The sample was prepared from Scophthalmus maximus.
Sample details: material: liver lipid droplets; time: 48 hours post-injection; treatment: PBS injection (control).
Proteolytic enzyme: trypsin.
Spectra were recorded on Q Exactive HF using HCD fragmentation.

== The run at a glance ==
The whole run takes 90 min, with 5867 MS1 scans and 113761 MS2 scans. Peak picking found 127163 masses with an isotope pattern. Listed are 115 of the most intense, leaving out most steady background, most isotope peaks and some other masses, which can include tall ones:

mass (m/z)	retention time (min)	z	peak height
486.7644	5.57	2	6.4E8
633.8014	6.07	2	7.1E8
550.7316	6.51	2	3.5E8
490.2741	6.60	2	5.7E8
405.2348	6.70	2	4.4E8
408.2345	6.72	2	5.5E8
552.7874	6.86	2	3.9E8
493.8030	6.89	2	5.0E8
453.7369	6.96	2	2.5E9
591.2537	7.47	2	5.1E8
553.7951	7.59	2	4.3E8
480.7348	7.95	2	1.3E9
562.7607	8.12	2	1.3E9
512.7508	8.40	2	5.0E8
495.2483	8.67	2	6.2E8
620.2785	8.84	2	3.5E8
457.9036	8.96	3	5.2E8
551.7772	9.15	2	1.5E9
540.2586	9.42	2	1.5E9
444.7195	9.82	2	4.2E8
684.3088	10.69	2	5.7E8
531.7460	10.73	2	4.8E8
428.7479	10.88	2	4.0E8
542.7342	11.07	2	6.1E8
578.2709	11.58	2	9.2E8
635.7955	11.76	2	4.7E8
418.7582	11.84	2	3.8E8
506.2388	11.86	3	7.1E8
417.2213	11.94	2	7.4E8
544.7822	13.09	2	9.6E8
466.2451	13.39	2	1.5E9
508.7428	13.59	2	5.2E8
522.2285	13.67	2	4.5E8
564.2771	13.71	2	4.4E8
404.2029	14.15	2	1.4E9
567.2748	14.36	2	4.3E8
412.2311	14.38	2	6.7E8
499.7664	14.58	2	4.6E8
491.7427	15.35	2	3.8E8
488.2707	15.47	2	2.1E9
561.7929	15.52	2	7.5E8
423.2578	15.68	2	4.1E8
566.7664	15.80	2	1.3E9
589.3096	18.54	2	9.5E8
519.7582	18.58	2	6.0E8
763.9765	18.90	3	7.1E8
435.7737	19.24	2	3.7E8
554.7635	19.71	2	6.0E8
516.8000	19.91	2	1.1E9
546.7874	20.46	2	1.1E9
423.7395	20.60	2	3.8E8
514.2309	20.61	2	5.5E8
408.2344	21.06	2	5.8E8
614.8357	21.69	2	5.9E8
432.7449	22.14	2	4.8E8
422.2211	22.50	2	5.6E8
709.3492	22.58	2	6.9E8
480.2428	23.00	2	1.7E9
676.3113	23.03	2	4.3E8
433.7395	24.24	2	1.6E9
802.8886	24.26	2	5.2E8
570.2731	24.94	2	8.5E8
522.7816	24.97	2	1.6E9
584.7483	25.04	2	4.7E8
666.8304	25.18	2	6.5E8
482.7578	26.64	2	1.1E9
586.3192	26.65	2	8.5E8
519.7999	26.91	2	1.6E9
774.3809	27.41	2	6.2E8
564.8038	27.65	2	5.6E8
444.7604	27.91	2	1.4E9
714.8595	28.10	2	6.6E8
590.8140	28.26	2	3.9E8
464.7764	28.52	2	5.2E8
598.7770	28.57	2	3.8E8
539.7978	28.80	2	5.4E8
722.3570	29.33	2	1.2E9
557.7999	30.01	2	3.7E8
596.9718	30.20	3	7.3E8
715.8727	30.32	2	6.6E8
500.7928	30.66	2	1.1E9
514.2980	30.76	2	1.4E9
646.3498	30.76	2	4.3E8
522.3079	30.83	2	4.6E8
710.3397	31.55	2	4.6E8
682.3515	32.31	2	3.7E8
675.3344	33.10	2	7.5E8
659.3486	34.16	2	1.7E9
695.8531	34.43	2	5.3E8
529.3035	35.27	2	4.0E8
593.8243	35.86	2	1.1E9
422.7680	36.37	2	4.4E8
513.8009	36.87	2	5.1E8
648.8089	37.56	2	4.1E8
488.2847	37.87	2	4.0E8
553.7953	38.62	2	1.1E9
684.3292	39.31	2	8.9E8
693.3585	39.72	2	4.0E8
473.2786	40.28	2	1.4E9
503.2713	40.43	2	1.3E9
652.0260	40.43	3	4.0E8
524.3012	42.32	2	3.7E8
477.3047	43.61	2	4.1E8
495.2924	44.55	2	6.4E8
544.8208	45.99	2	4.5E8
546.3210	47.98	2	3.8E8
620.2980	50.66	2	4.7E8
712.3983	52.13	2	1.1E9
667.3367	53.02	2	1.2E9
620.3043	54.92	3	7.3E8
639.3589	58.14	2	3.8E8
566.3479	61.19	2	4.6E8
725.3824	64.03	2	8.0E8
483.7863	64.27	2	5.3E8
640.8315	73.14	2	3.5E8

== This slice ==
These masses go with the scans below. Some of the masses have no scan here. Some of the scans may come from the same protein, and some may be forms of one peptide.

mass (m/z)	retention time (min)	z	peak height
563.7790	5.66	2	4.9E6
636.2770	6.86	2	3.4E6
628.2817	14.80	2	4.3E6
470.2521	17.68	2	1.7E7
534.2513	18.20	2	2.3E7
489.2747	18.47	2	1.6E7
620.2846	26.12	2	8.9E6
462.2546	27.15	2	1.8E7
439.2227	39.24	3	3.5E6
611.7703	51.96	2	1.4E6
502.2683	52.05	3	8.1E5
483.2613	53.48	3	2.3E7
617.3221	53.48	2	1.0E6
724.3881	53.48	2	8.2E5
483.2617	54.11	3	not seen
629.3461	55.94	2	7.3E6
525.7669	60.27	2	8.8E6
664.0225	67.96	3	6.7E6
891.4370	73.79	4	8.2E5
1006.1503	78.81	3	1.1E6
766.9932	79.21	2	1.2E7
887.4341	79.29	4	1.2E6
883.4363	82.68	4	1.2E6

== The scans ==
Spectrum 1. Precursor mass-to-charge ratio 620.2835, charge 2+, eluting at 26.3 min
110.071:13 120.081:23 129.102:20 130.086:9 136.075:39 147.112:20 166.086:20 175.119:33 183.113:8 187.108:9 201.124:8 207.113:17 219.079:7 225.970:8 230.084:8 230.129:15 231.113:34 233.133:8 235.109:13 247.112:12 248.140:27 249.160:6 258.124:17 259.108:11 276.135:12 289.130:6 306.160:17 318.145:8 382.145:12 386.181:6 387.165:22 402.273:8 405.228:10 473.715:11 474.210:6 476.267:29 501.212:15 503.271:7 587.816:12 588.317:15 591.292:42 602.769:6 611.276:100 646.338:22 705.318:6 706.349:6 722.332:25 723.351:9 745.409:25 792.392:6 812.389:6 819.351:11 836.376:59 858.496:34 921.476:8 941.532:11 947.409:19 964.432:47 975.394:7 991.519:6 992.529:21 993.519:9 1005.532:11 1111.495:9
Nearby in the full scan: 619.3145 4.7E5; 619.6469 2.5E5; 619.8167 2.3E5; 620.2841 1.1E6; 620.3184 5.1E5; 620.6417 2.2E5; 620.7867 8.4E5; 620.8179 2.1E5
Peak labels: 120.081 -> imm(F) | 175.119 -> y1+ | 248.140 -> a2+ | 258.124 -> b2-H2O+ | 259.108 -> b2-NH3+ | 276.135 -> b2+ | 289.130 -> y2-NH3+ | 306.160 -> y2+ | 386.181 -> b3-H2O+ | 387.165 -> b3-NH3+ | 405.228 -> y3+ | 473.715 -> y8-H2O++ | 474.210 -> y8-NH3++ | 476.267 -> y4+ | 501.212 -> b4-NH3+ | 591.292 -> y5+ | 611.276 -> precursor-H2O++ | 722.332 -> y6+ | 819.351 -> y7-NH3+ | 836.376 -> y7+ | 947.409 -> y8-NH3+ | 964.432 -> y8+ | 1111.495 -> y9+
Top hit: QFQNMDAVMR, 99%
From: Formimidoyltransferase-cyclodeaminase (ftcd, A0A8D3CAV7)

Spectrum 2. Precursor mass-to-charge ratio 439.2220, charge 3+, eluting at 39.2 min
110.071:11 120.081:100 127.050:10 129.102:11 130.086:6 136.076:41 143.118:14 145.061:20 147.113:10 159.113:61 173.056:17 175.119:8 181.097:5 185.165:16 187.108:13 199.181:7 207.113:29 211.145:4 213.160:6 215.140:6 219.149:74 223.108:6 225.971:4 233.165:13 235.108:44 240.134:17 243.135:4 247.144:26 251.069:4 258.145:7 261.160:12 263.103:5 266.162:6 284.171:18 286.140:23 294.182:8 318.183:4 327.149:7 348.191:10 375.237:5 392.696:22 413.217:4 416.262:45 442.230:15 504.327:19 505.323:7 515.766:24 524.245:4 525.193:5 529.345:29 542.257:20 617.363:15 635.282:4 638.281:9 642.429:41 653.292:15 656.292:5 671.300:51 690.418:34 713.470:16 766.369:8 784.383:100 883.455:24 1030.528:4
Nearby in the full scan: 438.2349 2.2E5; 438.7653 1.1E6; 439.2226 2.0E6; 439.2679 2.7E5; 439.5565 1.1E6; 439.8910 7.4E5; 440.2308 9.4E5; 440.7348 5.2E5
Peak labels: 110.071 -> imm(H) | 120.081 -> imm(F) | 129.102 -> y1-H2O+ | 130.086 -> y1-NH3+ | 145.061 -> a2+ | 147.113 -> y1+ | 173.056 -> b2+ | 185.165 -> internal-VL-CO | 207.113 -> y3++ | 213.160 -> internal-VL | 215.140 -> internal-LE-CO | 219.149 -> internal-FV-CO | 233.165 -> internal-LF-CO | 243.135 -> internal-LE | 247.144 -> internal-FV | 258.145 -> a3+ | 261.160 -> internal-LF | 266.162 -> y2-H2O+ | 284.171 -> y2+ | 286.140 -> b3+ | 318.183 -> internal-GLF | 327.149 -> y5-H2O++ | 392.696 -> y6++ | 413.217 -> y3+ | 442.230 -> y7++ | 515.766 -> y8++ | 524.245 -> y4-H2O+ | 525.193 -> internal-EEEH | 542.257 -> y4+ | 653.292 -> y5-H2O+ | 671.300 -> y5+ | 766.369 -> y6-H2O+ | 784.383 -> y6+ | 883.455 -> y7+ | 1030.528 -> y8+
Top hit: DGLFVLEEEHK, 99%
From: Formimidoyltransferase-cyclodeaminase (ftcd, A0A8D3CAV7)

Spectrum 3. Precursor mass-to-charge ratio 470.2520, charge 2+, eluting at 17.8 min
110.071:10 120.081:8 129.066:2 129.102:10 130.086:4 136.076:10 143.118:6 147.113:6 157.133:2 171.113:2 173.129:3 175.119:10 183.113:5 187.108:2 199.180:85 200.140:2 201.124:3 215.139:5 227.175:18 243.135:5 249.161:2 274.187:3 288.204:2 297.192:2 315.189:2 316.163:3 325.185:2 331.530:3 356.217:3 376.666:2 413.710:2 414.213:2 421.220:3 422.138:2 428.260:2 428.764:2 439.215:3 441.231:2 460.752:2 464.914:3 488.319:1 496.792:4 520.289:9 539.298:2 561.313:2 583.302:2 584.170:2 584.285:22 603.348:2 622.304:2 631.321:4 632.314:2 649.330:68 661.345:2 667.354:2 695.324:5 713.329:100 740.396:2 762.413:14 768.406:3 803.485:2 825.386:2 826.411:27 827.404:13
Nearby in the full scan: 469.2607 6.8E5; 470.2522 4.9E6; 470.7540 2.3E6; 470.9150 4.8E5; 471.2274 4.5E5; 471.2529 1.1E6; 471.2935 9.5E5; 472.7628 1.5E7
Peak labels: 136.076 -> imm(Y) | 175.119 -> y1+ | 199.180 -> a2+ | 215.139 -> internal-IE-CO | 227.175 -> b2+ | 243.135 -> internal-IE | 274.187 -> y2+ | 356.217 -> b3+ | 413.710 -> y6++ | 414.213 -> y6++ isotope | 421.220 -> y3+ | 520.289 -> y4-CH4SO+ | 584.285 -> y4+ | 649.330 -> y5-CH4SO+ | 695.324 -> y5-H2O+ | 713.329 -> y5+ | 762.413 -> y6-CH4SO+ | 826.411 -> y6+
Top hit: IIEYM[Oxidation]VR, 99%
From: Formimidoyltransferase-cyclodeaminase (ftcd, A0A8D3CAV7)

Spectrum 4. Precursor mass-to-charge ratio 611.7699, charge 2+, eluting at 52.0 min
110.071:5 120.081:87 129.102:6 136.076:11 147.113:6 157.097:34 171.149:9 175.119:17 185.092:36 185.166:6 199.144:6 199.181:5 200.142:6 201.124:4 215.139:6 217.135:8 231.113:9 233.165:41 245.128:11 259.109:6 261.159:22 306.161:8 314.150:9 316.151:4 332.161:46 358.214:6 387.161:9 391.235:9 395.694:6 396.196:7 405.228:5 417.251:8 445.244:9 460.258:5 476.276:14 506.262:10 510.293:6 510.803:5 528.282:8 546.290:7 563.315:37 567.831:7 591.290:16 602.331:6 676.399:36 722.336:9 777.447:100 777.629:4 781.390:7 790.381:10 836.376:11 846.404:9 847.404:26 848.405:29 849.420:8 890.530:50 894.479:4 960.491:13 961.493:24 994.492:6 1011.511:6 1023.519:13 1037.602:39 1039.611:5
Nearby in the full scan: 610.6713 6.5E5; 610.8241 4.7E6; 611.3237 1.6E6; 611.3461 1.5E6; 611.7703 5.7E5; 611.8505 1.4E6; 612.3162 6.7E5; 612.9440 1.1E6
Relative to scan 1, this peptide measures about 17.03 Da lighter. The peaks in common include scan 1's y1+, y2+, y3+, y5+, y6+ and y7+. Moved by the same mass: scan 1's b2+ to 259.109.
Peak labels: 120.081 -> imm(F) | 175.119 -> y1+ | 231.113 -> a2+ | 259.109 -> b2+ | 306.161 -> y2+ | 387.161 -> b3+ | 405.228 -> y3+ | 591.290 -> y5+ | 722.336 -> y6+ | 836.376 -> y7+
Top hit: [Gln->pyro-Glu]-QFQNMDAVMR, 99%
From: Formimidoyltransferase-cyclodeaminase (ftcd, A0A8D3CAV7)

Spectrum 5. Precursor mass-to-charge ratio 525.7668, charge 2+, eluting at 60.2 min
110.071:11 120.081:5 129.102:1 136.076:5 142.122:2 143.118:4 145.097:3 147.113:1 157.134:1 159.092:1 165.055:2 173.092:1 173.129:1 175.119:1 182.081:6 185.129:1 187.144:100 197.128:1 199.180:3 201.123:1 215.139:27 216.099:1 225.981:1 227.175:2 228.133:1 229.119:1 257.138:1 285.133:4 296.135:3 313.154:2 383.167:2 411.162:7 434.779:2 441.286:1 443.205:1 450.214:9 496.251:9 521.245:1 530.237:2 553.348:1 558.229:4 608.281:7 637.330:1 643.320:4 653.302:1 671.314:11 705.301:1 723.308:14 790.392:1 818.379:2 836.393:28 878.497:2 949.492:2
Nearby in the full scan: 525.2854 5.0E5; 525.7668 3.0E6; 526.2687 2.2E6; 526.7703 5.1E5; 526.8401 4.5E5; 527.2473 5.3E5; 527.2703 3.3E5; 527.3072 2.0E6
Peak labels: 110.071 -> imm(H) | 120.081 -> imm(F) | 187.144 -> a2+ | 197.128 -> b2-H2O+ | 199.180 -> internal-LL-CO | 201.123 -> internal-LD-CO | 215.139 -> b2+ | 227.175 -> internal-LL | 229.119 -> internal-LD | 257.138 -> internal-HF-CO | 285.133 -> internal-HF | 296.135 -> internal-SAH | 313.154 -> y2+ | 411.162 -> internal-DSAH | 443.205 -> internal-SAHF | 450.214 -> y3+ | 521.245 -> y4+ | 608.281 -> y5+ | 705.301 -> y6-H2O+ | 723.308 -> y6+ | 818.379 -> y7-H2O+ | 836.393 -> y7+
Top hit: TLLDSAHFF, 99%
From: Formimidoyltransferase-cyclodeaminase (ftcd, A0A8D3CAV7)

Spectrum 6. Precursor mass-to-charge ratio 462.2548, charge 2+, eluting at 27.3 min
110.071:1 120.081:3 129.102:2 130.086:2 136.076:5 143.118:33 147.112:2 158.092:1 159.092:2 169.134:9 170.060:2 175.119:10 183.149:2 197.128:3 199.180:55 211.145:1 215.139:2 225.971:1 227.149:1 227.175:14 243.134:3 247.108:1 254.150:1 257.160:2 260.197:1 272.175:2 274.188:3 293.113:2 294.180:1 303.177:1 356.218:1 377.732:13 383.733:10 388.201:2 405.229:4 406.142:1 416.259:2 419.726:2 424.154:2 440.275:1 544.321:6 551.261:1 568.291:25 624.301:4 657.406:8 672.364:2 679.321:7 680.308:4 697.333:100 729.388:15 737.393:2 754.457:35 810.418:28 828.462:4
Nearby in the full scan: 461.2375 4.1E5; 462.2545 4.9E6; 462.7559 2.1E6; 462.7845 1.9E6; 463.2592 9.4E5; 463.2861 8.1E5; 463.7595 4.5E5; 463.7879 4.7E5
Compared with scan 3, this peptide measures about 15.99 Da lighter. The peaks in common include that scan's b2+, b3+, y1+ and y2+. Moved by the same mass: scan 3's y3+ to 405.229, y4+ to 568.291, y5+ to 697.333, y6+ to 810.418.
Peak labels: 136.076 -> imm(Y) | 158.092 -> y1-NH3+ | 175.119 -> y1+ | 199.180 -> a2+ | 215.139 -> internal-IE-CO | 227.175 -> b2+ | 243.134 -> internal-IE | 257.160 -> y2-NH3+ | 274.188 -> y2+ | 293.113 -> internal-EY | 356.218 -> b3+ | 388.201 -> y3-NH3+ | 405.229 -> y3+ | 406.142 -> internal-EYM-H2O | 424.154 -> internal-EYM | 551.261 -> y4-NH3+ | 568.291 -> y4+ | 679.321 -> y5-H2O+ | 680.308 -> y5-NH3+ | 697.333 -> y5+ | 810.418 -> y6+
Top hit: IIEYMVR, 99%
From: Formimidoyltransferase-cyclodeaminase (ftcd, A0A8D3CAV7)

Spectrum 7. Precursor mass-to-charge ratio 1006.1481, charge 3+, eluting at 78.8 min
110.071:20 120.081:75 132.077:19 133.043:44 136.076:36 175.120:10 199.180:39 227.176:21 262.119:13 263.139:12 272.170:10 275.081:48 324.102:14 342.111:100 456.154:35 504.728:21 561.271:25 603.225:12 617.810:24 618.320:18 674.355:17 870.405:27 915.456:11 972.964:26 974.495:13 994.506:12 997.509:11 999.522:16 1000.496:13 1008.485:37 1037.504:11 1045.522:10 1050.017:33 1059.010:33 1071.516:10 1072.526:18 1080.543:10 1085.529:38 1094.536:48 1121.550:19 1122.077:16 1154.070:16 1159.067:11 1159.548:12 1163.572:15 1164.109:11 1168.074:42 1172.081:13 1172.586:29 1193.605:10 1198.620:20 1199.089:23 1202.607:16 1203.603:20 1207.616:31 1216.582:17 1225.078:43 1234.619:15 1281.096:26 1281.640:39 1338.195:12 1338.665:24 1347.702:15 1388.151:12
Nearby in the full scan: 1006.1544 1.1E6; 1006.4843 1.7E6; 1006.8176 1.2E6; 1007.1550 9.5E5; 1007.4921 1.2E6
Peak labels: 110.071 -> imm(H) | 120.081 -> imm(F) | 133.043 -> imm(C(cam)) | 136.076 -> imm(Y) | 199.180 -> a2+ | 227.176 -> b2+ | 324.102 -> y2-H2O+ | 342.111 -> y2+ | 456.154 -> y3+ | 603.225 -> y4+ | 617.810 -> b11++ | 674.355 -> b12++ | 974.495 -> b9-NH3+ | 1121.550 -> b20++ | 1163.572 -> b21-NH3++ | 1172.081 -> b21++ | 1172.586 -> b21++ isotope | 1198.620 -> b22-H2O++ | 1199.089 -> b22-NH3++ | 1207.616 -> b22++ | 1234.619 -> b11+ | 1338.195 -> b24++ | 1347.702 -> b12+
Top hit: LIPPFHQASNELLLMVDHDATAFNC[Carbamidomethyl]Y, 90%
From: Formimidoyltransferase-cyclodeaminase (ftcd, A0A8D3CAV7)

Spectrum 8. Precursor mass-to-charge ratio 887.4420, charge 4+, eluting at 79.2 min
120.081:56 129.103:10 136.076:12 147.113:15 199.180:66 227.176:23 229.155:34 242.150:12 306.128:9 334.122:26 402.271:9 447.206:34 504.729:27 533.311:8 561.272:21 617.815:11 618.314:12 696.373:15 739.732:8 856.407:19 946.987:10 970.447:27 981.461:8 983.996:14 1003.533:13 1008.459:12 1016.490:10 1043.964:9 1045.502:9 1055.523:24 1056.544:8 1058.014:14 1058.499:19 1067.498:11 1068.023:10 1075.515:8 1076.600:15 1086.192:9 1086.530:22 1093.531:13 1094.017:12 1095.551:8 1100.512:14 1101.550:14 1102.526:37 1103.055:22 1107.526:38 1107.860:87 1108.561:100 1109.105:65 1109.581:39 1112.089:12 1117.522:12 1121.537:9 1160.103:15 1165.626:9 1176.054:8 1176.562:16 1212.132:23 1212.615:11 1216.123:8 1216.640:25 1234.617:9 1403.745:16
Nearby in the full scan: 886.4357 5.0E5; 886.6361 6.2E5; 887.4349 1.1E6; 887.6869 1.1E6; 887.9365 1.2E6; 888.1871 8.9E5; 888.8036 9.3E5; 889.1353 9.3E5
Against scan 7, the neutral mass is about 530.32 Da heavier. Shared peaks include scan 7's b2+, b11+ and b11++.
Peak labels: 120.081 -> imm(F) | 129.103 -> y1-H2O+ | 136.076 -> imm(Y) | 147.113 -> y1+ | 199.180 -> a2+ | 227.176 -> b2+ | 402.271 -> y4+ | 533.311 -> y5+ | 617.815 -> b11++ | 618.314 -> b11++ isotope | 696.373 -> y6+ | 856.407 -> y7+ | 970.447 -> y8+ | 1043.964 -> y18++ | 1100.512 -> y19++ | 1107.526 -> y29+++ | 1107.860 -> y29+++ isotope | 1117.522 -> y9+ | 1234.617 -> b11+
Top hit: LIPPFHQASNELLLM[Oxidation]VDHDATAFNC[Carbamidomethyl]YMAALK, 90%
From: Formimidoyltransferase-cyclodeaminase (ftcd, A0A8D3CAV7)

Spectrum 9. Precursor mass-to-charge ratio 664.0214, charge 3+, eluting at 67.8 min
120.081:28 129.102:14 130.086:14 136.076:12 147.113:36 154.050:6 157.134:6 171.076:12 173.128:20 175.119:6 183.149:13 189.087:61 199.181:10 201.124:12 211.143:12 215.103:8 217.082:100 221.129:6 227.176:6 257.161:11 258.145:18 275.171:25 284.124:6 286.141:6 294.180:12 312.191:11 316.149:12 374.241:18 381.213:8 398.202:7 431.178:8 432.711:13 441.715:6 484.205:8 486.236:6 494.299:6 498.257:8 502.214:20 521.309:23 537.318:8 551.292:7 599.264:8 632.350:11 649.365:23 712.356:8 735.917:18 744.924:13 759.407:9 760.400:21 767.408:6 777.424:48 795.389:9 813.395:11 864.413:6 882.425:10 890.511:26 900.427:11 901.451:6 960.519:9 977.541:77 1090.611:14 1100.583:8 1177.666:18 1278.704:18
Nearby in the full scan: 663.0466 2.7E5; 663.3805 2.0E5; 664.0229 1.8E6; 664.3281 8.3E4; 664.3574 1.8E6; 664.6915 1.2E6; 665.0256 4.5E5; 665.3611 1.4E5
Peak labels: 120.081 -> imm(F) | 129.102 -> y1-H2O+ | 130.086 -> y1-NH3+ | 147.113 -> y1+ | 173.128 -> internal-SL-CO | 183.149 -> internal-PL-CO | 189.087 -> a2+ | 201.124 -> internal-SL | 211.143 -> internal-PL | 215.103 -> internal-VD | 217.082 -> b2+ | 257.161 -> y2-H2O+ | 258.145 -> y2-NH3+ | 275.171 -> y2+ | 284.124 -> internal-DAP | 286.141 -> internal-VDA | 294.180 -> internal-PLT-H2O | 312.191 -> internal-PLT | 316.149 -> b3+ | 374.241 -> y3+ | 431.178 -> b4+ | 484.205 -> b5-H2O+ | 502.214 -> b5+ | 521.309 -> y4+ | 599.264 -> b6+ | 632.350 -> y5-NH3+ | 649.365 -> y5+ | 712.356 -> b7+ | 735.917 -> y13-H2O++ | 744.924 -> y13++ | 760.400 -> y6-NH3+ | 777.424 -> y6+ | 795.389 -> b8-H2O+ | 813.395 -> b8+ | 882.425 -> b9-H2O+ | 890.511 -> y7+ | 900.427 -> b9+ | 960.519 -> y8-NH3+ | 977.541 -> y8+ | 1090.611 -> y9+ | 1177.666 -> y10+ | 1278.704 -> y11+
Top hit: SEVDAPLTSLSLQQFVQK, 99%
From: Formimidoyltransferase-cyclodeaminase (ftcd, A0A8D3CAV7)

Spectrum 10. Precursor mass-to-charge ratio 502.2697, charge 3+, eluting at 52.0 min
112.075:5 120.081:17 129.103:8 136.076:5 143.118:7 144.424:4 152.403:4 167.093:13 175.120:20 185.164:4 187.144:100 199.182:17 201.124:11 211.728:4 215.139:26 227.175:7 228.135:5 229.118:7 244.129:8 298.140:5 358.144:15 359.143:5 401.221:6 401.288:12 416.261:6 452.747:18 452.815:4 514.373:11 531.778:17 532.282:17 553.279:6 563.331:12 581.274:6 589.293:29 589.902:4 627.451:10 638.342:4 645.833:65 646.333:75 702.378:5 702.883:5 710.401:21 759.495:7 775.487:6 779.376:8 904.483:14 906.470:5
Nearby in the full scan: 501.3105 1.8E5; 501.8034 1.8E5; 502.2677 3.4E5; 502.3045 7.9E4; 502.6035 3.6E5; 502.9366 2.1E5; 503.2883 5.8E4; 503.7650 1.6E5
Peak labels: 120.081 -> imm(F) | 175.120 -> y1+ | 187.144 -> a2+ | 199.182 -> internal-LL-CO | 201.124 -> internal-LD-CO | 215.139 -> b2+ | 227.175 -> internal-LL | 229.118 -> internal-LD | 416.261 -> y3+ | 452.747 -> y6++ | 531.778 -> y8++ | 532.282 -> y8++ isotope | 563.331 -> y4+ | 589.293 -> y9++ | 645.833 -> y10++ | 646.333 -> y10++ isotope | 702.378 -> y11++ | 702.883 -> y11++ isotope | 710.401 -> y5+ | 904.483 -> y6+
Top hit: TLLDSAH[Carbamidomethyl]FFIQR, 90%
From: Formimidoyltransferase-cyclodeaminase (ftcd, A0A8D3CAV7)

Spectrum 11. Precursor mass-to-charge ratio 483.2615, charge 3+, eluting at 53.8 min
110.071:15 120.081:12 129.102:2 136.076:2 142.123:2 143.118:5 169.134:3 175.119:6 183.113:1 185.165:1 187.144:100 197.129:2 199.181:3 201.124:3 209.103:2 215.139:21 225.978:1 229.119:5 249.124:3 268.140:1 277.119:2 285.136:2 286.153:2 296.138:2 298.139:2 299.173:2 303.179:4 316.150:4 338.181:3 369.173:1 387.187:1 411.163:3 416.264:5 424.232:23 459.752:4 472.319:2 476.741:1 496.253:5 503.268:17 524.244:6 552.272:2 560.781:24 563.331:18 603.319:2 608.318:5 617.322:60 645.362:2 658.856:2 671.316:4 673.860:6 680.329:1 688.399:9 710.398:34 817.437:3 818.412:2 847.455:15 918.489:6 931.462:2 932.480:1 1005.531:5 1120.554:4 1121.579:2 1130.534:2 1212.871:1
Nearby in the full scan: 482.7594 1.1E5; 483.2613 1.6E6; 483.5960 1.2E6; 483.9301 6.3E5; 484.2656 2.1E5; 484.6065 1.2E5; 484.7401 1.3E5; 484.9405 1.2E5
Relative to scan 10, the neutral mass is about 57.02 Da lighter. Shared peaks include that scan's b2+, y1+, y3+, y4+ and y5+. Moved by the same mass, divided by the ion's charge: scan 10's y6+ to 847.455, y6++ to 424.232, y8++ to 503.268, y9++ to 560.781, y10++ to 617.322.
Peak labels: 110.071 -> imm(H) | 120.081 -> imm(F) | 175.119 -> y1+ | 187.144 -> a2+ | 197.129 -> b2-H2O+ | 201.124 -> internal-LD-CO | 209.103 -> internal-AH | 215.139 -> b2+ | 229.119 -> internal-LD | 285.136 -> internal-HF | 286.153 -> y2-NH3+ | 298.139 -> internal-LDS-H2O | 303.179 -> y2+ | 316.150 -> internal-LDS | 387.187 -> internal-LDSA | 411.163 -> internal-DSAH | 416.264 -> y3+ | 424.232 -> y6++ | 459.752 -> y7++ | 503.268 -> y8++ | 552.272 -> y9-NH3++ | 560.781 -> y9++ | 563.331 -> y4+ | 608.318 -> y10-H2O++ | 617.322 -> y10++ | 673.860 -> y11++ | 710.398 -> y5+ | 847.455 -> y6+ | 918.489 -> y7+ | 1005.531 -> y8+ | 1120.554 -> y9+
Top hit: TLLDSAHFFIQR, 99%
From: Formimidoyltransferase-cyclodeaminase (ftcd, A0A8D3CAV7)

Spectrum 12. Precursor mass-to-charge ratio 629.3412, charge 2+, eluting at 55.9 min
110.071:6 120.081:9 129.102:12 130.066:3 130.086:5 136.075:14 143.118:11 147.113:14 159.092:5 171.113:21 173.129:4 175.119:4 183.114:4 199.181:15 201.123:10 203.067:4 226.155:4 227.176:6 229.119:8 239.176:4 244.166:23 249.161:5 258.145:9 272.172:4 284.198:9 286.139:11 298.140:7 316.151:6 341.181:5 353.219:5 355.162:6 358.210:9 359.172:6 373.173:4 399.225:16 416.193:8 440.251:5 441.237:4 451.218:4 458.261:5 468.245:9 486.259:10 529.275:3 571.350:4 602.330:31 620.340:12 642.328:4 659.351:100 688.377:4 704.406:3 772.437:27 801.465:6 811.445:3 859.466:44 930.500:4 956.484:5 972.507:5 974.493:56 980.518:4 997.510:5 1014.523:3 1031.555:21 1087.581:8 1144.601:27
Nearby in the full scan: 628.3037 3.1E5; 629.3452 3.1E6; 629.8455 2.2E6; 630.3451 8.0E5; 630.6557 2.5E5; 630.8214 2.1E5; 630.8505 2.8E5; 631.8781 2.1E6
Peak labels: 120.081 -> imm(F) | 129.102 -> y1-H2O+ | 130.086 -> y1-NH3+ | 143.118 -> a2+ | 147.113 -> y1+ | 171.113 -> b2+ | 173.129 -> internal-SL-CO | 183.114 -> internal-SL-H2O | 201.123 -> internal-SL | 203.067 -> internal-DS | 226.155 -> y2-H2O+ | 229.119 -> internal-LD | 244.166 -> y2+ | 258.145 -> internal-SLG | 284.198 -> b3+ | 286.139 -> internal-GLD | 298.140 -> internal-LDS-H2O | 316.151 -> internal-LDS | 341.181 -> y3-NH3+ | 358.210 -> y3+ | 359.172 -> internal-PFN | 373.173 -> internal-GLDS | 399.225 -> b4+ | 416.193 -> internal-GPFN | 458.261 -> a5+ | 468.245 -> b5-H2O+ | 486.259 -> b5+ | 602.330 -> y5+ | 620.340 -> precursor-H2O++ | 642.328 -> y6-NH3+ | 659.351 -> y6+ | 772.437 -> y7+ | 859.466 -> y8+ | 956.484 -> y9-H2O+ | 974.493 -> y9+ | 997.510 -> b10-NH3+ | 1014.523 -> b10+ | 1087.581 -> y10+ | 1144.601 -> y11+
Top hit: LGLDSLGPFNPK, 90%
From: Formimidoyltransferase-cyclodeaminase (ftcd, A0A8D3CAV7)
Probable second peptide in the scan: LITELWNAGIK [z=2] - 227.176 -> b2+ | 688.377 -> y6+ | 801.465 -> y7+ | 930.500 -> y8+ | 1031.555 -> y9+

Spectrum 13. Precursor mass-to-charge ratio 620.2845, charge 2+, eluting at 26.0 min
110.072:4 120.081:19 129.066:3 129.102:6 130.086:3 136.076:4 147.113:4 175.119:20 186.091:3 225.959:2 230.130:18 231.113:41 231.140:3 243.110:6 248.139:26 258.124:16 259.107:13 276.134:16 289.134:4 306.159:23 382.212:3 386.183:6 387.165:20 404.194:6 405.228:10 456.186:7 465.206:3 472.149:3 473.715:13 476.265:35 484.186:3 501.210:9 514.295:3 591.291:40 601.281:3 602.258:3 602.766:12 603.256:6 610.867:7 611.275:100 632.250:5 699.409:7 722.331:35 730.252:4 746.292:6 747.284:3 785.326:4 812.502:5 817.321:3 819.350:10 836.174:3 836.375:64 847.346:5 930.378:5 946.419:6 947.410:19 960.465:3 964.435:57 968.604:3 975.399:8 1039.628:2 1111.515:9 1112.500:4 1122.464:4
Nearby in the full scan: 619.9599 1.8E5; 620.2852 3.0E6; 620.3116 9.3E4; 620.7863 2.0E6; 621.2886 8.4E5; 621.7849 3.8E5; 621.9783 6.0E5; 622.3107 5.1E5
The same precursor as scan 1 and at about the same time. Shared peaks include scan 1's y1+, y2+, y3+, y4+, y5+, y6+, y7+ and y8+.
Peak labels: 120.081 -> imm(F) | 175.119 -> y1+ | 243.110 -> internal-QN | 248.139 -> a2+ | 258.124 -> b2-H2O+ | 259.107 -> b2-NH3+ | 276.134 -> b2+ | 289.134 -> y2-NH3+ | 306.159 -> y2+ | 386.183 -> b3-H2O+ | 387.165 -> b3-NH3+ | 404.194 -> b3+ | 405.228 -> y3+ | 473.715 -> y8-H2O++ | 476.265 -> y4+ | 501.210 -> b4-NH3+ | 591.291 -> y5+ | 611.275 -> precursor-H2O++ | 632.250 -> b5-NH3+ | 722.331 -> y6+ | 746.292 -> b6-H2O+ | 747.284 -> b6-NH3+ | 819.350 -> y7-NH3+ | 836.375 -> y7+ | 946.419 -> y8-H2O+ | 947.410 -> y8-NH3+ | 964.435 -> y8+
Top hit: QFQNMDAVMR, 99%
From: Formimidoyltransferase-cyclodeaminase (ftcd, A0A8D3CAV7)

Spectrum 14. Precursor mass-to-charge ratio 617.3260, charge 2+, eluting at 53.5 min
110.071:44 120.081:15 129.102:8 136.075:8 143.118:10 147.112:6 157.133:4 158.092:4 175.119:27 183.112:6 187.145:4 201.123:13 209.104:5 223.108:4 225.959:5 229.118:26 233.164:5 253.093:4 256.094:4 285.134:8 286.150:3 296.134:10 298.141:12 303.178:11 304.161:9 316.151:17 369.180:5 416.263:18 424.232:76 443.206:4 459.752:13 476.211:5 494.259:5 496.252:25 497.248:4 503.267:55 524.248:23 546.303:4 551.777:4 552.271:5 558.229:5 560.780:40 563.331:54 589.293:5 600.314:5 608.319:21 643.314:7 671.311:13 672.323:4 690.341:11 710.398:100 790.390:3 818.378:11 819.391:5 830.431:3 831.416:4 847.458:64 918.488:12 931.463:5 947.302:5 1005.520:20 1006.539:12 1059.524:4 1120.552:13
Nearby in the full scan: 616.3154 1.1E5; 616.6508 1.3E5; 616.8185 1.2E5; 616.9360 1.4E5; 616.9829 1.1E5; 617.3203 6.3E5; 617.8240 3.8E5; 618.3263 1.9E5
Against scan 11, this peptide measures about 214.13 Da lighter. The two peak together, so the shorter may have broken off the longer in the ion source. The peaks in common include that scan's y6+, y6++, y7+, y7++, y8+, y8++, y9+ and y9++.
Peak labels: 110.071 -> imm(H) | 120.081 -> imm(F) | 158.092 -> y1-NH3+ | 175.119 -> y1+ | 201.123 -> a2+ | 209.104 -> internal-AH | 229.118 -> b2+ | 285.134 -> internal-HF | 286.150 -> y2-NH3+ | 296.134 -> internal-SAH | 298.141 -> b3-H2O+ | 303.178 -> y2+ | 316.151 -> b3+ | 369.180 -> b4-H2O+ | 416.263 -> y3+ | 424.232 -> y6++ | 443.206 -> internal-SAHF | 459.752 -> y7++ | 494.259 -> y8-H2O++ | 496.252 -> a5+ | 503.267 -> y8++ | 524.248 -> b5+ | 546.303 -> y4-NH3+ | 551.777 -> y9-H2O++ | 552.271 -> y9-NH3++ | 560.780 -> y9++ | 563.331 -> y4+ | 608.319 -> precursor-H2O++ | 671.311 -> b6+ | 710.398 -> y5+ | 790.390 -> a7+ | 818.378 -> b7+ | 830.431 -> y6-NH3+ | 847.458 -> y6+ | 918.488 -> y7+ | 931.463 -> b8+ | 1005.520 -> y8+ | 1059.524 -> b9+ | 1120.552 -> y9+
Top hit: LDSAHFFIQR, 99%
From: Formimidoyltransferase-cyclodeaminase (ftcd, A0A8D3CAV7)

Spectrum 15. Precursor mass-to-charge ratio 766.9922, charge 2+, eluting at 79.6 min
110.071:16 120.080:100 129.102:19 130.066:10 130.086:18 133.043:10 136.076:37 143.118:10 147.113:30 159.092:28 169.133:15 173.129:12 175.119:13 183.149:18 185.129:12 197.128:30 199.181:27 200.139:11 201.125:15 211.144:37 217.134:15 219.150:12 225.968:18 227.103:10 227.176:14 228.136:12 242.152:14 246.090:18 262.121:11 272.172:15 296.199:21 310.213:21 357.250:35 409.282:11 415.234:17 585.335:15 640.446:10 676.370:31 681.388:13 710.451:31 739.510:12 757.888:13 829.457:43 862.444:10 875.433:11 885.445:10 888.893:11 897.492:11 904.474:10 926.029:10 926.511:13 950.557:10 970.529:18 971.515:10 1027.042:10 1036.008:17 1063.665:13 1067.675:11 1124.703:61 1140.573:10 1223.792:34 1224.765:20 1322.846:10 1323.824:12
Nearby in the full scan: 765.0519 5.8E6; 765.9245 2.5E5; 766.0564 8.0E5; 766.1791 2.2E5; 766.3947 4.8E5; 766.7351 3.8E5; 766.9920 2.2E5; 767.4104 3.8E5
Peak labels: 129.102 -> y1-H2O+ | 130.086 -> y1-NH3+ | 147.113 -> y1+ | 183.149 -> a2+ | 211.144 -> b2+ | 296.199 -> internal-PVV | 310.213 -> b3+ | 357.250 -> y3+ | 409.282 -> b4+ | 640.446 -> y6+ | 681.388 -> b7+ | 710.451 -> y14++ | 739.510 -> y7+ | 950.557 -> b10+ | 1063.665 -> b11+ | 1067.675 -> y10+ | 1124.703 -> y11+ | 1223.792 -> y12+ | 1322.846 -> y13+
Top hit: LPVVGSQIVGLLPLK, 99%
From: Formimidoyltransferase-cyclodeaminase (ftcd, A0A8D3CAV7)

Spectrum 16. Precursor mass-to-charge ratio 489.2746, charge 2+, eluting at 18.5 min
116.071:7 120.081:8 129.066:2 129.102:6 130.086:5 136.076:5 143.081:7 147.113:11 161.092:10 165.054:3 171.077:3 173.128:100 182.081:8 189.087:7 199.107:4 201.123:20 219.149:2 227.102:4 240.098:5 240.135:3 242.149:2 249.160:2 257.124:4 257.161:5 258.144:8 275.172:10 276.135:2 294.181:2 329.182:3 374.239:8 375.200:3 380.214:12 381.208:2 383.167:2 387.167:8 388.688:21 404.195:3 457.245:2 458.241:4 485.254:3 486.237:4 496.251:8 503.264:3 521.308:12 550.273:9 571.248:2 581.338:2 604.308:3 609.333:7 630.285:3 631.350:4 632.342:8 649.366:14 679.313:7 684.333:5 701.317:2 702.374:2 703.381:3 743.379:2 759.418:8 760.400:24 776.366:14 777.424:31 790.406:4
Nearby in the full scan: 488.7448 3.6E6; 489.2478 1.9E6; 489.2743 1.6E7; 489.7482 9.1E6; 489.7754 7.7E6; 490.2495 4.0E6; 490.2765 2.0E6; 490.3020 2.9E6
Compared with scan 9, this peptide measures about 1012.51 Da lighter. The peaks in common include that scan's y1+, y2+, y3+, y4+, y5+ and y6+.
Peak labels: 120.081 -> imm(F) | 129.102 -> y1-H2O+ | 130.086 -> y1-NH3+ | 147.113 -> y1+ | 173.128 -> a2+ | 201.123 -> b2+ | 242.149 -> internal-LQ | 257.124 -> internal-QQ | 257.161 -> y2-H2O+ | 258.144 -> y2-NH3+ | 275.172 -> y2+ | 276.135 -> internal-QF | 329.182 -> b3+ | 374.239 -> y3+ | 375.200 -> internal-QFV | 404.195 -> internal-QQF | 457.245 -> b4+ | 503.264 -> internal-QQFV | 521.308 -> y4+ | 604.308 -> b5+ | 632.342 -> y5-NH3+ | 649.366 -> y5+ | 703.381 -> b6+ | 760.400 -> y6-NH3+ | 777.424 -> y6+
Top hit: SLQQFVQK, 99%
From: Formimidoyltransferase-cyclodeaminase (ftcd, A0A8D3CAV7)

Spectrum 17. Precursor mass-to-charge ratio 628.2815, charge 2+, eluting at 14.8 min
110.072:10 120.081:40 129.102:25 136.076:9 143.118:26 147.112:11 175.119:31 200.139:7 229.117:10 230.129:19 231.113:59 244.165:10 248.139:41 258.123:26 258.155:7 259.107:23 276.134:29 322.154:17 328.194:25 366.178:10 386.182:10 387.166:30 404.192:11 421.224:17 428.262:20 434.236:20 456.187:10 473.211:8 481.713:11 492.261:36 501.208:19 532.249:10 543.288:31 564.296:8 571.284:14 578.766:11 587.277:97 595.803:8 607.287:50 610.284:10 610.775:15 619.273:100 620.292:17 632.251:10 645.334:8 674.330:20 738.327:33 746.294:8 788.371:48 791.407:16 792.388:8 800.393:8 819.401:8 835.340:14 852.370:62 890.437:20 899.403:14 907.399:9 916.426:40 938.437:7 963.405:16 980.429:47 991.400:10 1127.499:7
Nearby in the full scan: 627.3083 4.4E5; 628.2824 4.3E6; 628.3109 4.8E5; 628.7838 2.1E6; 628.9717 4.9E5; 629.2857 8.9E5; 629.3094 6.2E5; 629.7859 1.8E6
Compared with scan 13, the neutral mass is about 15.99 Da heavier. The peaks in common include that scan's b2+, b3+ and y1+. Shifted by that mass: that scan's y2+ to 322.154, y3+ to 421.224, y4+ to 492.261, y5+ to 607.287, y6+ to 738.327.
Peak labels: 120.081 -> imm(F) | 175.119 -> y1+ | 248.139 -> a2+ | 258.123 -> b2-H2O+ | 258.155 -> y2-CH4SO+ | 259.107 -> b2-NH3+ | 276.134 -> b2+ | 322.154 -> y2+ | 386.182 -> b3-H2O+ | 387.166 -> b3-NH3+ | 404.192 -> b3+ | 421.224 -> y3+ | 428.262 -> y4-CH4SO+ | 481.713 -> y8-H2O++ | 492.261 -> y4+ | 501.208 -> b4-NH3+ | 543.288 -> y5-CH4SO+ | 607.287 -> y5+ | 619.273 -> precursor-H2O++ | 632.251 -> b5-NH3+ | 674.330 -> y6-CH4SO+ | 738.327 -> y6+ | 746.294 -> b6-H2O+ | 788.371 -> y7-CH4SO+ | 835.340 -> b7+ | 852.370 -> y7+ | 916.426 -> y8-CH4SO+ | 963.405 -> y8-NH3+ | 980.429 -> y8+ | 1127.499 -> y9+
Top hit: QFQNMDAVM[Oxidation]R, 99%
From: Formimidoyltransferase-cyclodeaminase (ftcd, A0A8D3CAV7)

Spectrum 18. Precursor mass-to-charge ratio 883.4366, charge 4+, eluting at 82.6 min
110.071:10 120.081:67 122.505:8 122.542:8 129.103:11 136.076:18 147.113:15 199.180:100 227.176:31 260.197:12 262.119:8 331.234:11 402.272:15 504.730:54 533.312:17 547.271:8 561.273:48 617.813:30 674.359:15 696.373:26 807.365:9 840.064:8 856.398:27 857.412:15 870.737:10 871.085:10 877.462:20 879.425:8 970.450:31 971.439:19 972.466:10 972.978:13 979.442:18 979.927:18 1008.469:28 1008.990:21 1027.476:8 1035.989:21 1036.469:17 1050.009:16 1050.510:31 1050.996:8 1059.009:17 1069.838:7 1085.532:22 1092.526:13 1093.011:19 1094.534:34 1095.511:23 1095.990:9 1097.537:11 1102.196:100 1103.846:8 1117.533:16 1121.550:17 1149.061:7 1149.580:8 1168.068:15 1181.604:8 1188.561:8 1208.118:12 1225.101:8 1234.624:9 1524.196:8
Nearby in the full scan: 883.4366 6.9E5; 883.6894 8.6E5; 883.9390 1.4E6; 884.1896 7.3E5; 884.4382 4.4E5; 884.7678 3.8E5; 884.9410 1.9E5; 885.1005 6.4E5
Compared with scan 8, the neutral mass is about 16.02 Da lighter. The peaks in common include scan 8's b11++, y1+, y4+, y5+, y6+, y7+, y8+ and y9+. Shifted by that mass, divided by the ion's charge: that scan's y19++ to 1092.526, y29+++ to 1102.196.
Peak labels: 110.071 -> imm(H) | 120.081 -> imm(F) | 129.103 -> y1-H2O+ | 136.076 -> imm(Y) | 147.113 -> y1+ | 199.180 -> a2+ | 227.176 -> b2+ | 260.197 -> y2+ | 262.119 -> internal-FN | 331.234 -> y3+ | 402.272 -> y4+ | 533.312 -> y5+ | 617.813 -> b11++ | 674.359 -> b12++ | 696.373 -> y6+ | 856.398 -> y7+ | 970.450 -> y8+ | 979.442 -> y17++ | 1027.476 -> y18-NH3++ | 1035.989 -> y18++ | 1069.838 -> y28+++ | 1092.526 -> y19++ | 1102.196 -> y29+++ | 1117.533 -> y9+ | 1149.061 -> y20++ | 1188.561 -> y10+ | 1234.624 -> b11+
Top hit: LIPPFHQASNELLLMVDHDATAFNC[Carbamidomethyl]YMAALK, 99%
From: Formimidoyltransferase-cyclodeaminase (ftcd, A0A8D3CAV7)

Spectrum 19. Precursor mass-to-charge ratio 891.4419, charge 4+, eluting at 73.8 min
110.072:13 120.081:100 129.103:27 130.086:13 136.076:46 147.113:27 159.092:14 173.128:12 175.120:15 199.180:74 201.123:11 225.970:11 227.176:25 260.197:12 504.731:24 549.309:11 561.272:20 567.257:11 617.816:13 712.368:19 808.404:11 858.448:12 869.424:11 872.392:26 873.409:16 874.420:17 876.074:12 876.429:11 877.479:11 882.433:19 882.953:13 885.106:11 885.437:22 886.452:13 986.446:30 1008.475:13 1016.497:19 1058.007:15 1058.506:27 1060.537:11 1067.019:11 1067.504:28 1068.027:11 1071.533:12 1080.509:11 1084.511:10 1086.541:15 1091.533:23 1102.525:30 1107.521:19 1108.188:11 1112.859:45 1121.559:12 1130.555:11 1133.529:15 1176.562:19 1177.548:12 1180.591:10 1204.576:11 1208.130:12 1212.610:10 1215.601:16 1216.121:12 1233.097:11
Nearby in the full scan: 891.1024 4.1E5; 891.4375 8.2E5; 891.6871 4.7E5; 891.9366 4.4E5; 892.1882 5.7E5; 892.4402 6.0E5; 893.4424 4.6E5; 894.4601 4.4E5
Against scan 8, the neutral mass is about 16.00 Da heavier. Recurring here: that scan's b2+, b11++ and y1+. Shifted by that mass: scan 8's y5+ to 549.309, y6+ to 712.368, y7+ to 872.392, y8+ to 986.446, y9+ to 1133.529.
Peak labels: 110.072 -> imm(H) | 120.081 -> imm(F) | 129.103 -> y1-H2O+ | 130.086 -> y1-NH3+ | 136.076 -> imm(Y) | 147.113 -> y1+ | 199.180 -> a2+ | 227.176 -> b2+ | 260.197 -> y2+ | 549.309 -> y5+ | 567.257 -> y9++ | 617.816 -> b11++ | 712.368 -> y6+ | 808.404 -> y7-CH4SO+ | 872.392 -> y7+ | 986.446 -> y8+ | 1080.509 -> y28+++ | 1112.859 -> y29+++ | 1133.529 -> y9+ | 1215.601 -> b22++
Top hit: LIPPFHQASNELLLM[Oxidation]VDHDATAFNC[Carbamidomethyl]YM[Oxidation]AALK, 90%
From: Formimidoyltransferase-cyclodeaminase (ftcd, A0A8D3CAV7)

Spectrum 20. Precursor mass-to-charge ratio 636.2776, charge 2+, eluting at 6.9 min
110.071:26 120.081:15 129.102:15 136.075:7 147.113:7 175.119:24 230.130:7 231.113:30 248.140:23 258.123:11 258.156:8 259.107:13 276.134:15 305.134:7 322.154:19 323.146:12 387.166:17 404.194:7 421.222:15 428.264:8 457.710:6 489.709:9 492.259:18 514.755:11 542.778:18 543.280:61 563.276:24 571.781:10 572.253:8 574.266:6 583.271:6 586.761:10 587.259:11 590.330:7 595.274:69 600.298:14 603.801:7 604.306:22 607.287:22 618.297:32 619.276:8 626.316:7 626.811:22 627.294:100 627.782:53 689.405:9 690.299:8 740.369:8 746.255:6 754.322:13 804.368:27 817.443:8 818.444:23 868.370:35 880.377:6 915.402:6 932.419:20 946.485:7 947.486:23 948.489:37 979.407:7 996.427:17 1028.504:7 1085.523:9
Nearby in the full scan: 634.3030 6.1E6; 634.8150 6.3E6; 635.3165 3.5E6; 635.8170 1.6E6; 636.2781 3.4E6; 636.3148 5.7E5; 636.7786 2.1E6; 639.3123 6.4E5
Relative to scan 17, this peptide measures about 15.99 Da heavier. The peaks in common include that scan's b2+, b3+, y1+, y2+, y3+, y4+ and y5+. Moved by the same mass: that scan's y6+ to 754.322, y7+ to 868.370, y8+ to 996.427.
Peak labels: 120.081 -> imm(F) | 175.119 -> y1+ | 248.140 -> a2+ | 258.123 -> b2-H2O+ | 258.156 -> y2-CH4SO+ | 259.107 -> b2-NH3+ | 276.134 -> b2+ | 322.154 -> y2+ | 387.166 -> b3-NH3+ | 404.194 -> b3+ | 421.222 -> y3+ | 428.264 -> y4-CH4SO+ | 489.709 -> y8-H2O++ | 492.259 -> y4+ | 572.253 -> y9++ | 607.287 -> y5+ | 754.322 -> y6+ | 804.368 -> y7-CH4SO+ | 868.370 -> y7+ | 932.419 -> y8-CH4SO+ | 979.407 -> y8-NH3+ | 996.427 -> y8+
Top hit: QFQNM[Oxidation]DAVM[Oxidation]R, 99%
From: Formimidoyltransferase-cyclodeaminase (ftcd, A0A8D3CAV7)

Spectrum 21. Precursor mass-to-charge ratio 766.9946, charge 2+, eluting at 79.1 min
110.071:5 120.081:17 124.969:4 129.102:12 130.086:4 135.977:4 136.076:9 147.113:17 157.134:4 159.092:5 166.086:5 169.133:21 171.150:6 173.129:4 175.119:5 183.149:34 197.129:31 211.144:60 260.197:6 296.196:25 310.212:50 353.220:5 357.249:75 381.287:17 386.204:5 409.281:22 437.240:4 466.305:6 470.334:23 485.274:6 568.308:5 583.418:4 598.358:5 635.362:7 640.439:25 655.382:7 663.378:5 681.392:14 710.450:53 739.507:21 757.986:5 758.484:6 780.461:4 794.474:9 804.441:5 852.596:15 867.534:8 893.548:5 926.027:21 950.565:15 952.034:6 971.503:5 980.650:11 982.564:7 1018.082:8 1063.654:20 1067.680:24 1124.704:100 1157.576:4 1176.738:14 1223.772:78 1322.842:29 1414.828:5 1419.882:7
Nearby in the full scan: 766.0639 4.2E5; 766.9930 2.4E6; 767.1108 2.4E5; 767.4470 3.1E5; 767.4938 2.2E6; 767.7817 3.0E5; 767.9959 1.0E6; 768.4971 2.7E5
The same precursor as scan 15. The peaks in common include scan 15's y3+, y6+, y7+, y10+, y11+, y12+, y13+ and y14++.
Peak labels: 129.102 -> y1-H2O+ | 130.086 -> y1-NH3+ | 147.113 -> y1+ | 169.133 -> internal-PV-CO | 183.149 -> a2+ | 197.129 -> internal-PV | 211.144 -> b2+ | 260.197 -> y2+ | 296.196 -> internal-PVV | 310.212 -> b3+ | 353.220 -> internal-PVVG | 357.249 -> y3+ | 381.287 -> a4+ | 386.204 -> internal-GSQI | 409.281 -> b4+ | 466.305 -> b5+ | 470.334 -> y4+ | 568.308 -> internal-PVVGSQ | 583.418 -> y5+ | 640.439 -> y6+ | 663.378 -> b7-H2O+ | 681.392 -> b7+ | 710.450 -> y14++ | 739.507 -> y7+ | 757.986 -> precursor-H2O++ | 758.484 -> precursor-NH3++ | 794.474 -> b8+ | 852.596 -> y8+ | 893.548 -> b9+ | 950.565 -> b10+ | 980.650 -> y9+ | 1063.654 -> b11+ | 1067.680 -> y10+ | 1124.704 -> y11+ | 1176.738 -> b12+ | 1223.772 -> y12+ | 1322.842 -> y13+ | 1419.882 -> y14+
Top hit: LPVVGSQIVGLLPLK, 99%
From: Formimidoyltransferase-cyclodeaminase (ftcd, A0A8D3CAV7)

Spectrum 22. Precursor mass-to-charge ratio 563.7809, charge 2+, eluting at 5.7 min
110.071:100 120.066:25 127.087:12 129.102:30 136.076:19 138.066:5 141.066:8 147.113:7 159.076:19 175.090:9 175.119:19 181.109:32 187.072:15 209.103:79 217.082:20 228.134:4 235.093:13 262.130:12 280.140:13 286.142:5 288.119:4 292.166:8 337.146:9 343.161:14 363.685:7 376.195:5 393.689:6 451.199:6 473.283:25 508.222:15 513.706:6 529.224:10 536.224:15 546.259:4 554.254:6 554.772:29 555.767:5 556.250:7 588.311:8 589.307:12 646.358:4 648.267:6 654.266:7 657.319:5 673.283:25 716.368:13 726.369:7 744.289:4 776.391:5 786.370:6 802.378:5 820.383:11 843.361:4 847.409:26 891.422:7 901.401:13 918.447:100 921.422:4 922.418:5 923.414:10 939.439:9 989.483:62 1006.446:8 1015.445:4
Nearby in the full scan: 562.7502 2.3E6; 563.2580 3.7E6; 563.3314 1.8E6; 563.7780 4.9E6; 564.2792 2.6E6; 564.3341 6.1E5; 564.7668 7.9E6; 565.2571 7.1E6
Peak labels: 110.071 -> imm(H) | 175.119 -> y1+ | 181.109 -> a2+ | 209.103 -> b2+ | 262.130 -> b3-H2O+ | 280.140 -> b3+ | 286.142 -> y5-NH3++ | 473.283 -> y4+ | 554.772 -> precursor-H2O++ | 588.311 -> y5+ | 654.266 -> b6+ | 716.368 -> y6+ | 847.409 -> y7+ | 918.447 -> y8+ | 989.483 -> y9+
Top hit: HAAMQDGLQR, 90%
From: Formimidoyltransferase-cyclodeaminase (ftcd, A0A8D3CAV7)
Probable second peptide in the scan: LNDLHC[Carbamidomethyl]SNR [z=2] - 228.134 -> b2+ | 343.161 -> b3+ | 376.195 -> y3+ | 536.224 -> y4+ | 673.283 -> y5+ | 786.370 -> y6+

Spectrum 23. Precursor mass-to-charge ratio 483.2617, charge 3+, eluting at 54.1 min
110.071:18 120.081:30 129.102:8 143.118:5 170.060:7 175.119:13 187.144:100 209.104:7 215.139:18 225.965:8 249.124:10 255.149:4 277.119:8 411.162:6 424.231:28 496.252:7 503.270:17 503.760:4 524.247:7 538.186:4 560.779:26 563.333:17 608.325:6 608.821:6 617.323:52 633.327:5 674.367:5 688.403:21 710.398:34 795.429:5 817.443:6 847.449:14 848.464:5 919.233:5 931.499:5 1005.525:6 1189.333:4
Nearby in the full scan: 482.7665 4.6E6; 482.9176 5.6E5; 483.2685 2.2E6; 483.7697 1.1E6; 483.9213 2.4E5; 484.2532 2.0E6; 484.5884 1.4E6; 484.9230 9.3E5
Same precursor as scan 11 and at about the same time. The peaks in common include scan 11's y4+, y5+, y6+, y6++, y8+, y8++, y9++ and y10++.
Peak labels: 110.071 -> imm(H) | 120.081 -> imm(F) | 175.119 -> y1+ | 187.144 -> a2+ | 209.104 -> internal-AH | 215.139 -> b2+ | 411.162 -> internal-DSAH | 424.231 -> y6++ | 503.270 -> y8++ | 560.779 -> y9++ | 563.333 -> y4+ | 617.323 -> y10++ | 710.398 -> y5+ | 847.449 -> y6+ | 1005.525 -> y8+
Top hit: TLLDSAHFFIQR, 99%
From: Formimidoyltransferase-cyclodeaminase (ftcd, A0A8D3CAV7)

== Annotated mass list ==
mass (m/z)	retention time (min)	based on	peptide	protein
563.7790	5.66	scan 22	HAAMQDGLQR	ftcd
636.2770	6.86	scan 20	QFQNM[Oxidation]DAVM[Oxidation]R	ftcd
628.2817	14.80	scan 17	QFQNMDAVM[Oxidation]R	ftcd
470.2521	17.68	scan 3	IIEYM[Oxidation]VR	ftcd
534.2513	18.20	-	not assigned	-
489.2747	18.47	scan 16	SLQQFVQK	ftcd
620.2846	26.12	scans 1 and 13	QFQNMDAVMR	ftcd
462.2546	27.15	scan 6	IIEYMVR	ftcd
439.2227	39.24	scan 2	DGLFVLEEEHK	ftcd
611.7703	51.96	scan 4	[Gln->pyro-Glu]-QFQNMDAVMR	ftcd
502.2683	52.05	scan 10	TLLDSAH[Carbamidomethyl]FFIQR	ftcd
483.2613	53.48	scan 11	TLLDSAHFFIQR	ftcd
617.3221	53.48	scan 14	LDSAHFFIQR	ftcd
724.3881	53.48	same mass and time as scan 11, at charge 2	TLLDSAHFFIQR	ftcd
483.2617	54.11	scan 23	TLLDSAHFFIQR	ftcd
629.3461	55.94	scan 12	LGLDSLGPFNPK	ftcd
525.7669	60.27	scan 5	TLLDSAHFF	ftcd
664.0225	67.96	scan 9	SEVDAPLTSLSLQQFVQK	ftcd
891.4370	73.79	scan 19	LIPPFHQASNELLLM[Oxidation]VDHDATAFNC[Carbamidomethyl]YM[Oxidation]AALK	ftcd
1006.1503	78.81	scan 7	LIPPFHQASNELLLMVDHDATAFNC[Carbamidomethyl]Y	ftcd
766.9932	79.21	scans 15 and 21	LPVVGSQIVGLLPLK	ftcd
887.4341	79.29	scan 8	LIPPFHQASNELLLM[Oxidation]VDHDATAFNC[Carbamidomethyl]YMAALK	ftcd
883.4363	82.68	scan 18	LIPPFHQASNELLLMVDHDATAFNC[Carbamidomethyl]YMAALK	ftcd

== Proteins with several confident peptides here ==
- Scans 1, 2, 3, 4, 5, 6, 7, 8, 9, 10, 11, 12, 13, 14, 15, 16, 17, 18, 19, 20, 21, 22 and 23: 13 peptides of Formimidoyltransferase-cyclodeaminase (ftcd, A0A8D3CAV7). These scans cover residues 262-299, 307-318, 321-345, 382-391, 393-423 and 436-445 of its 539 residues.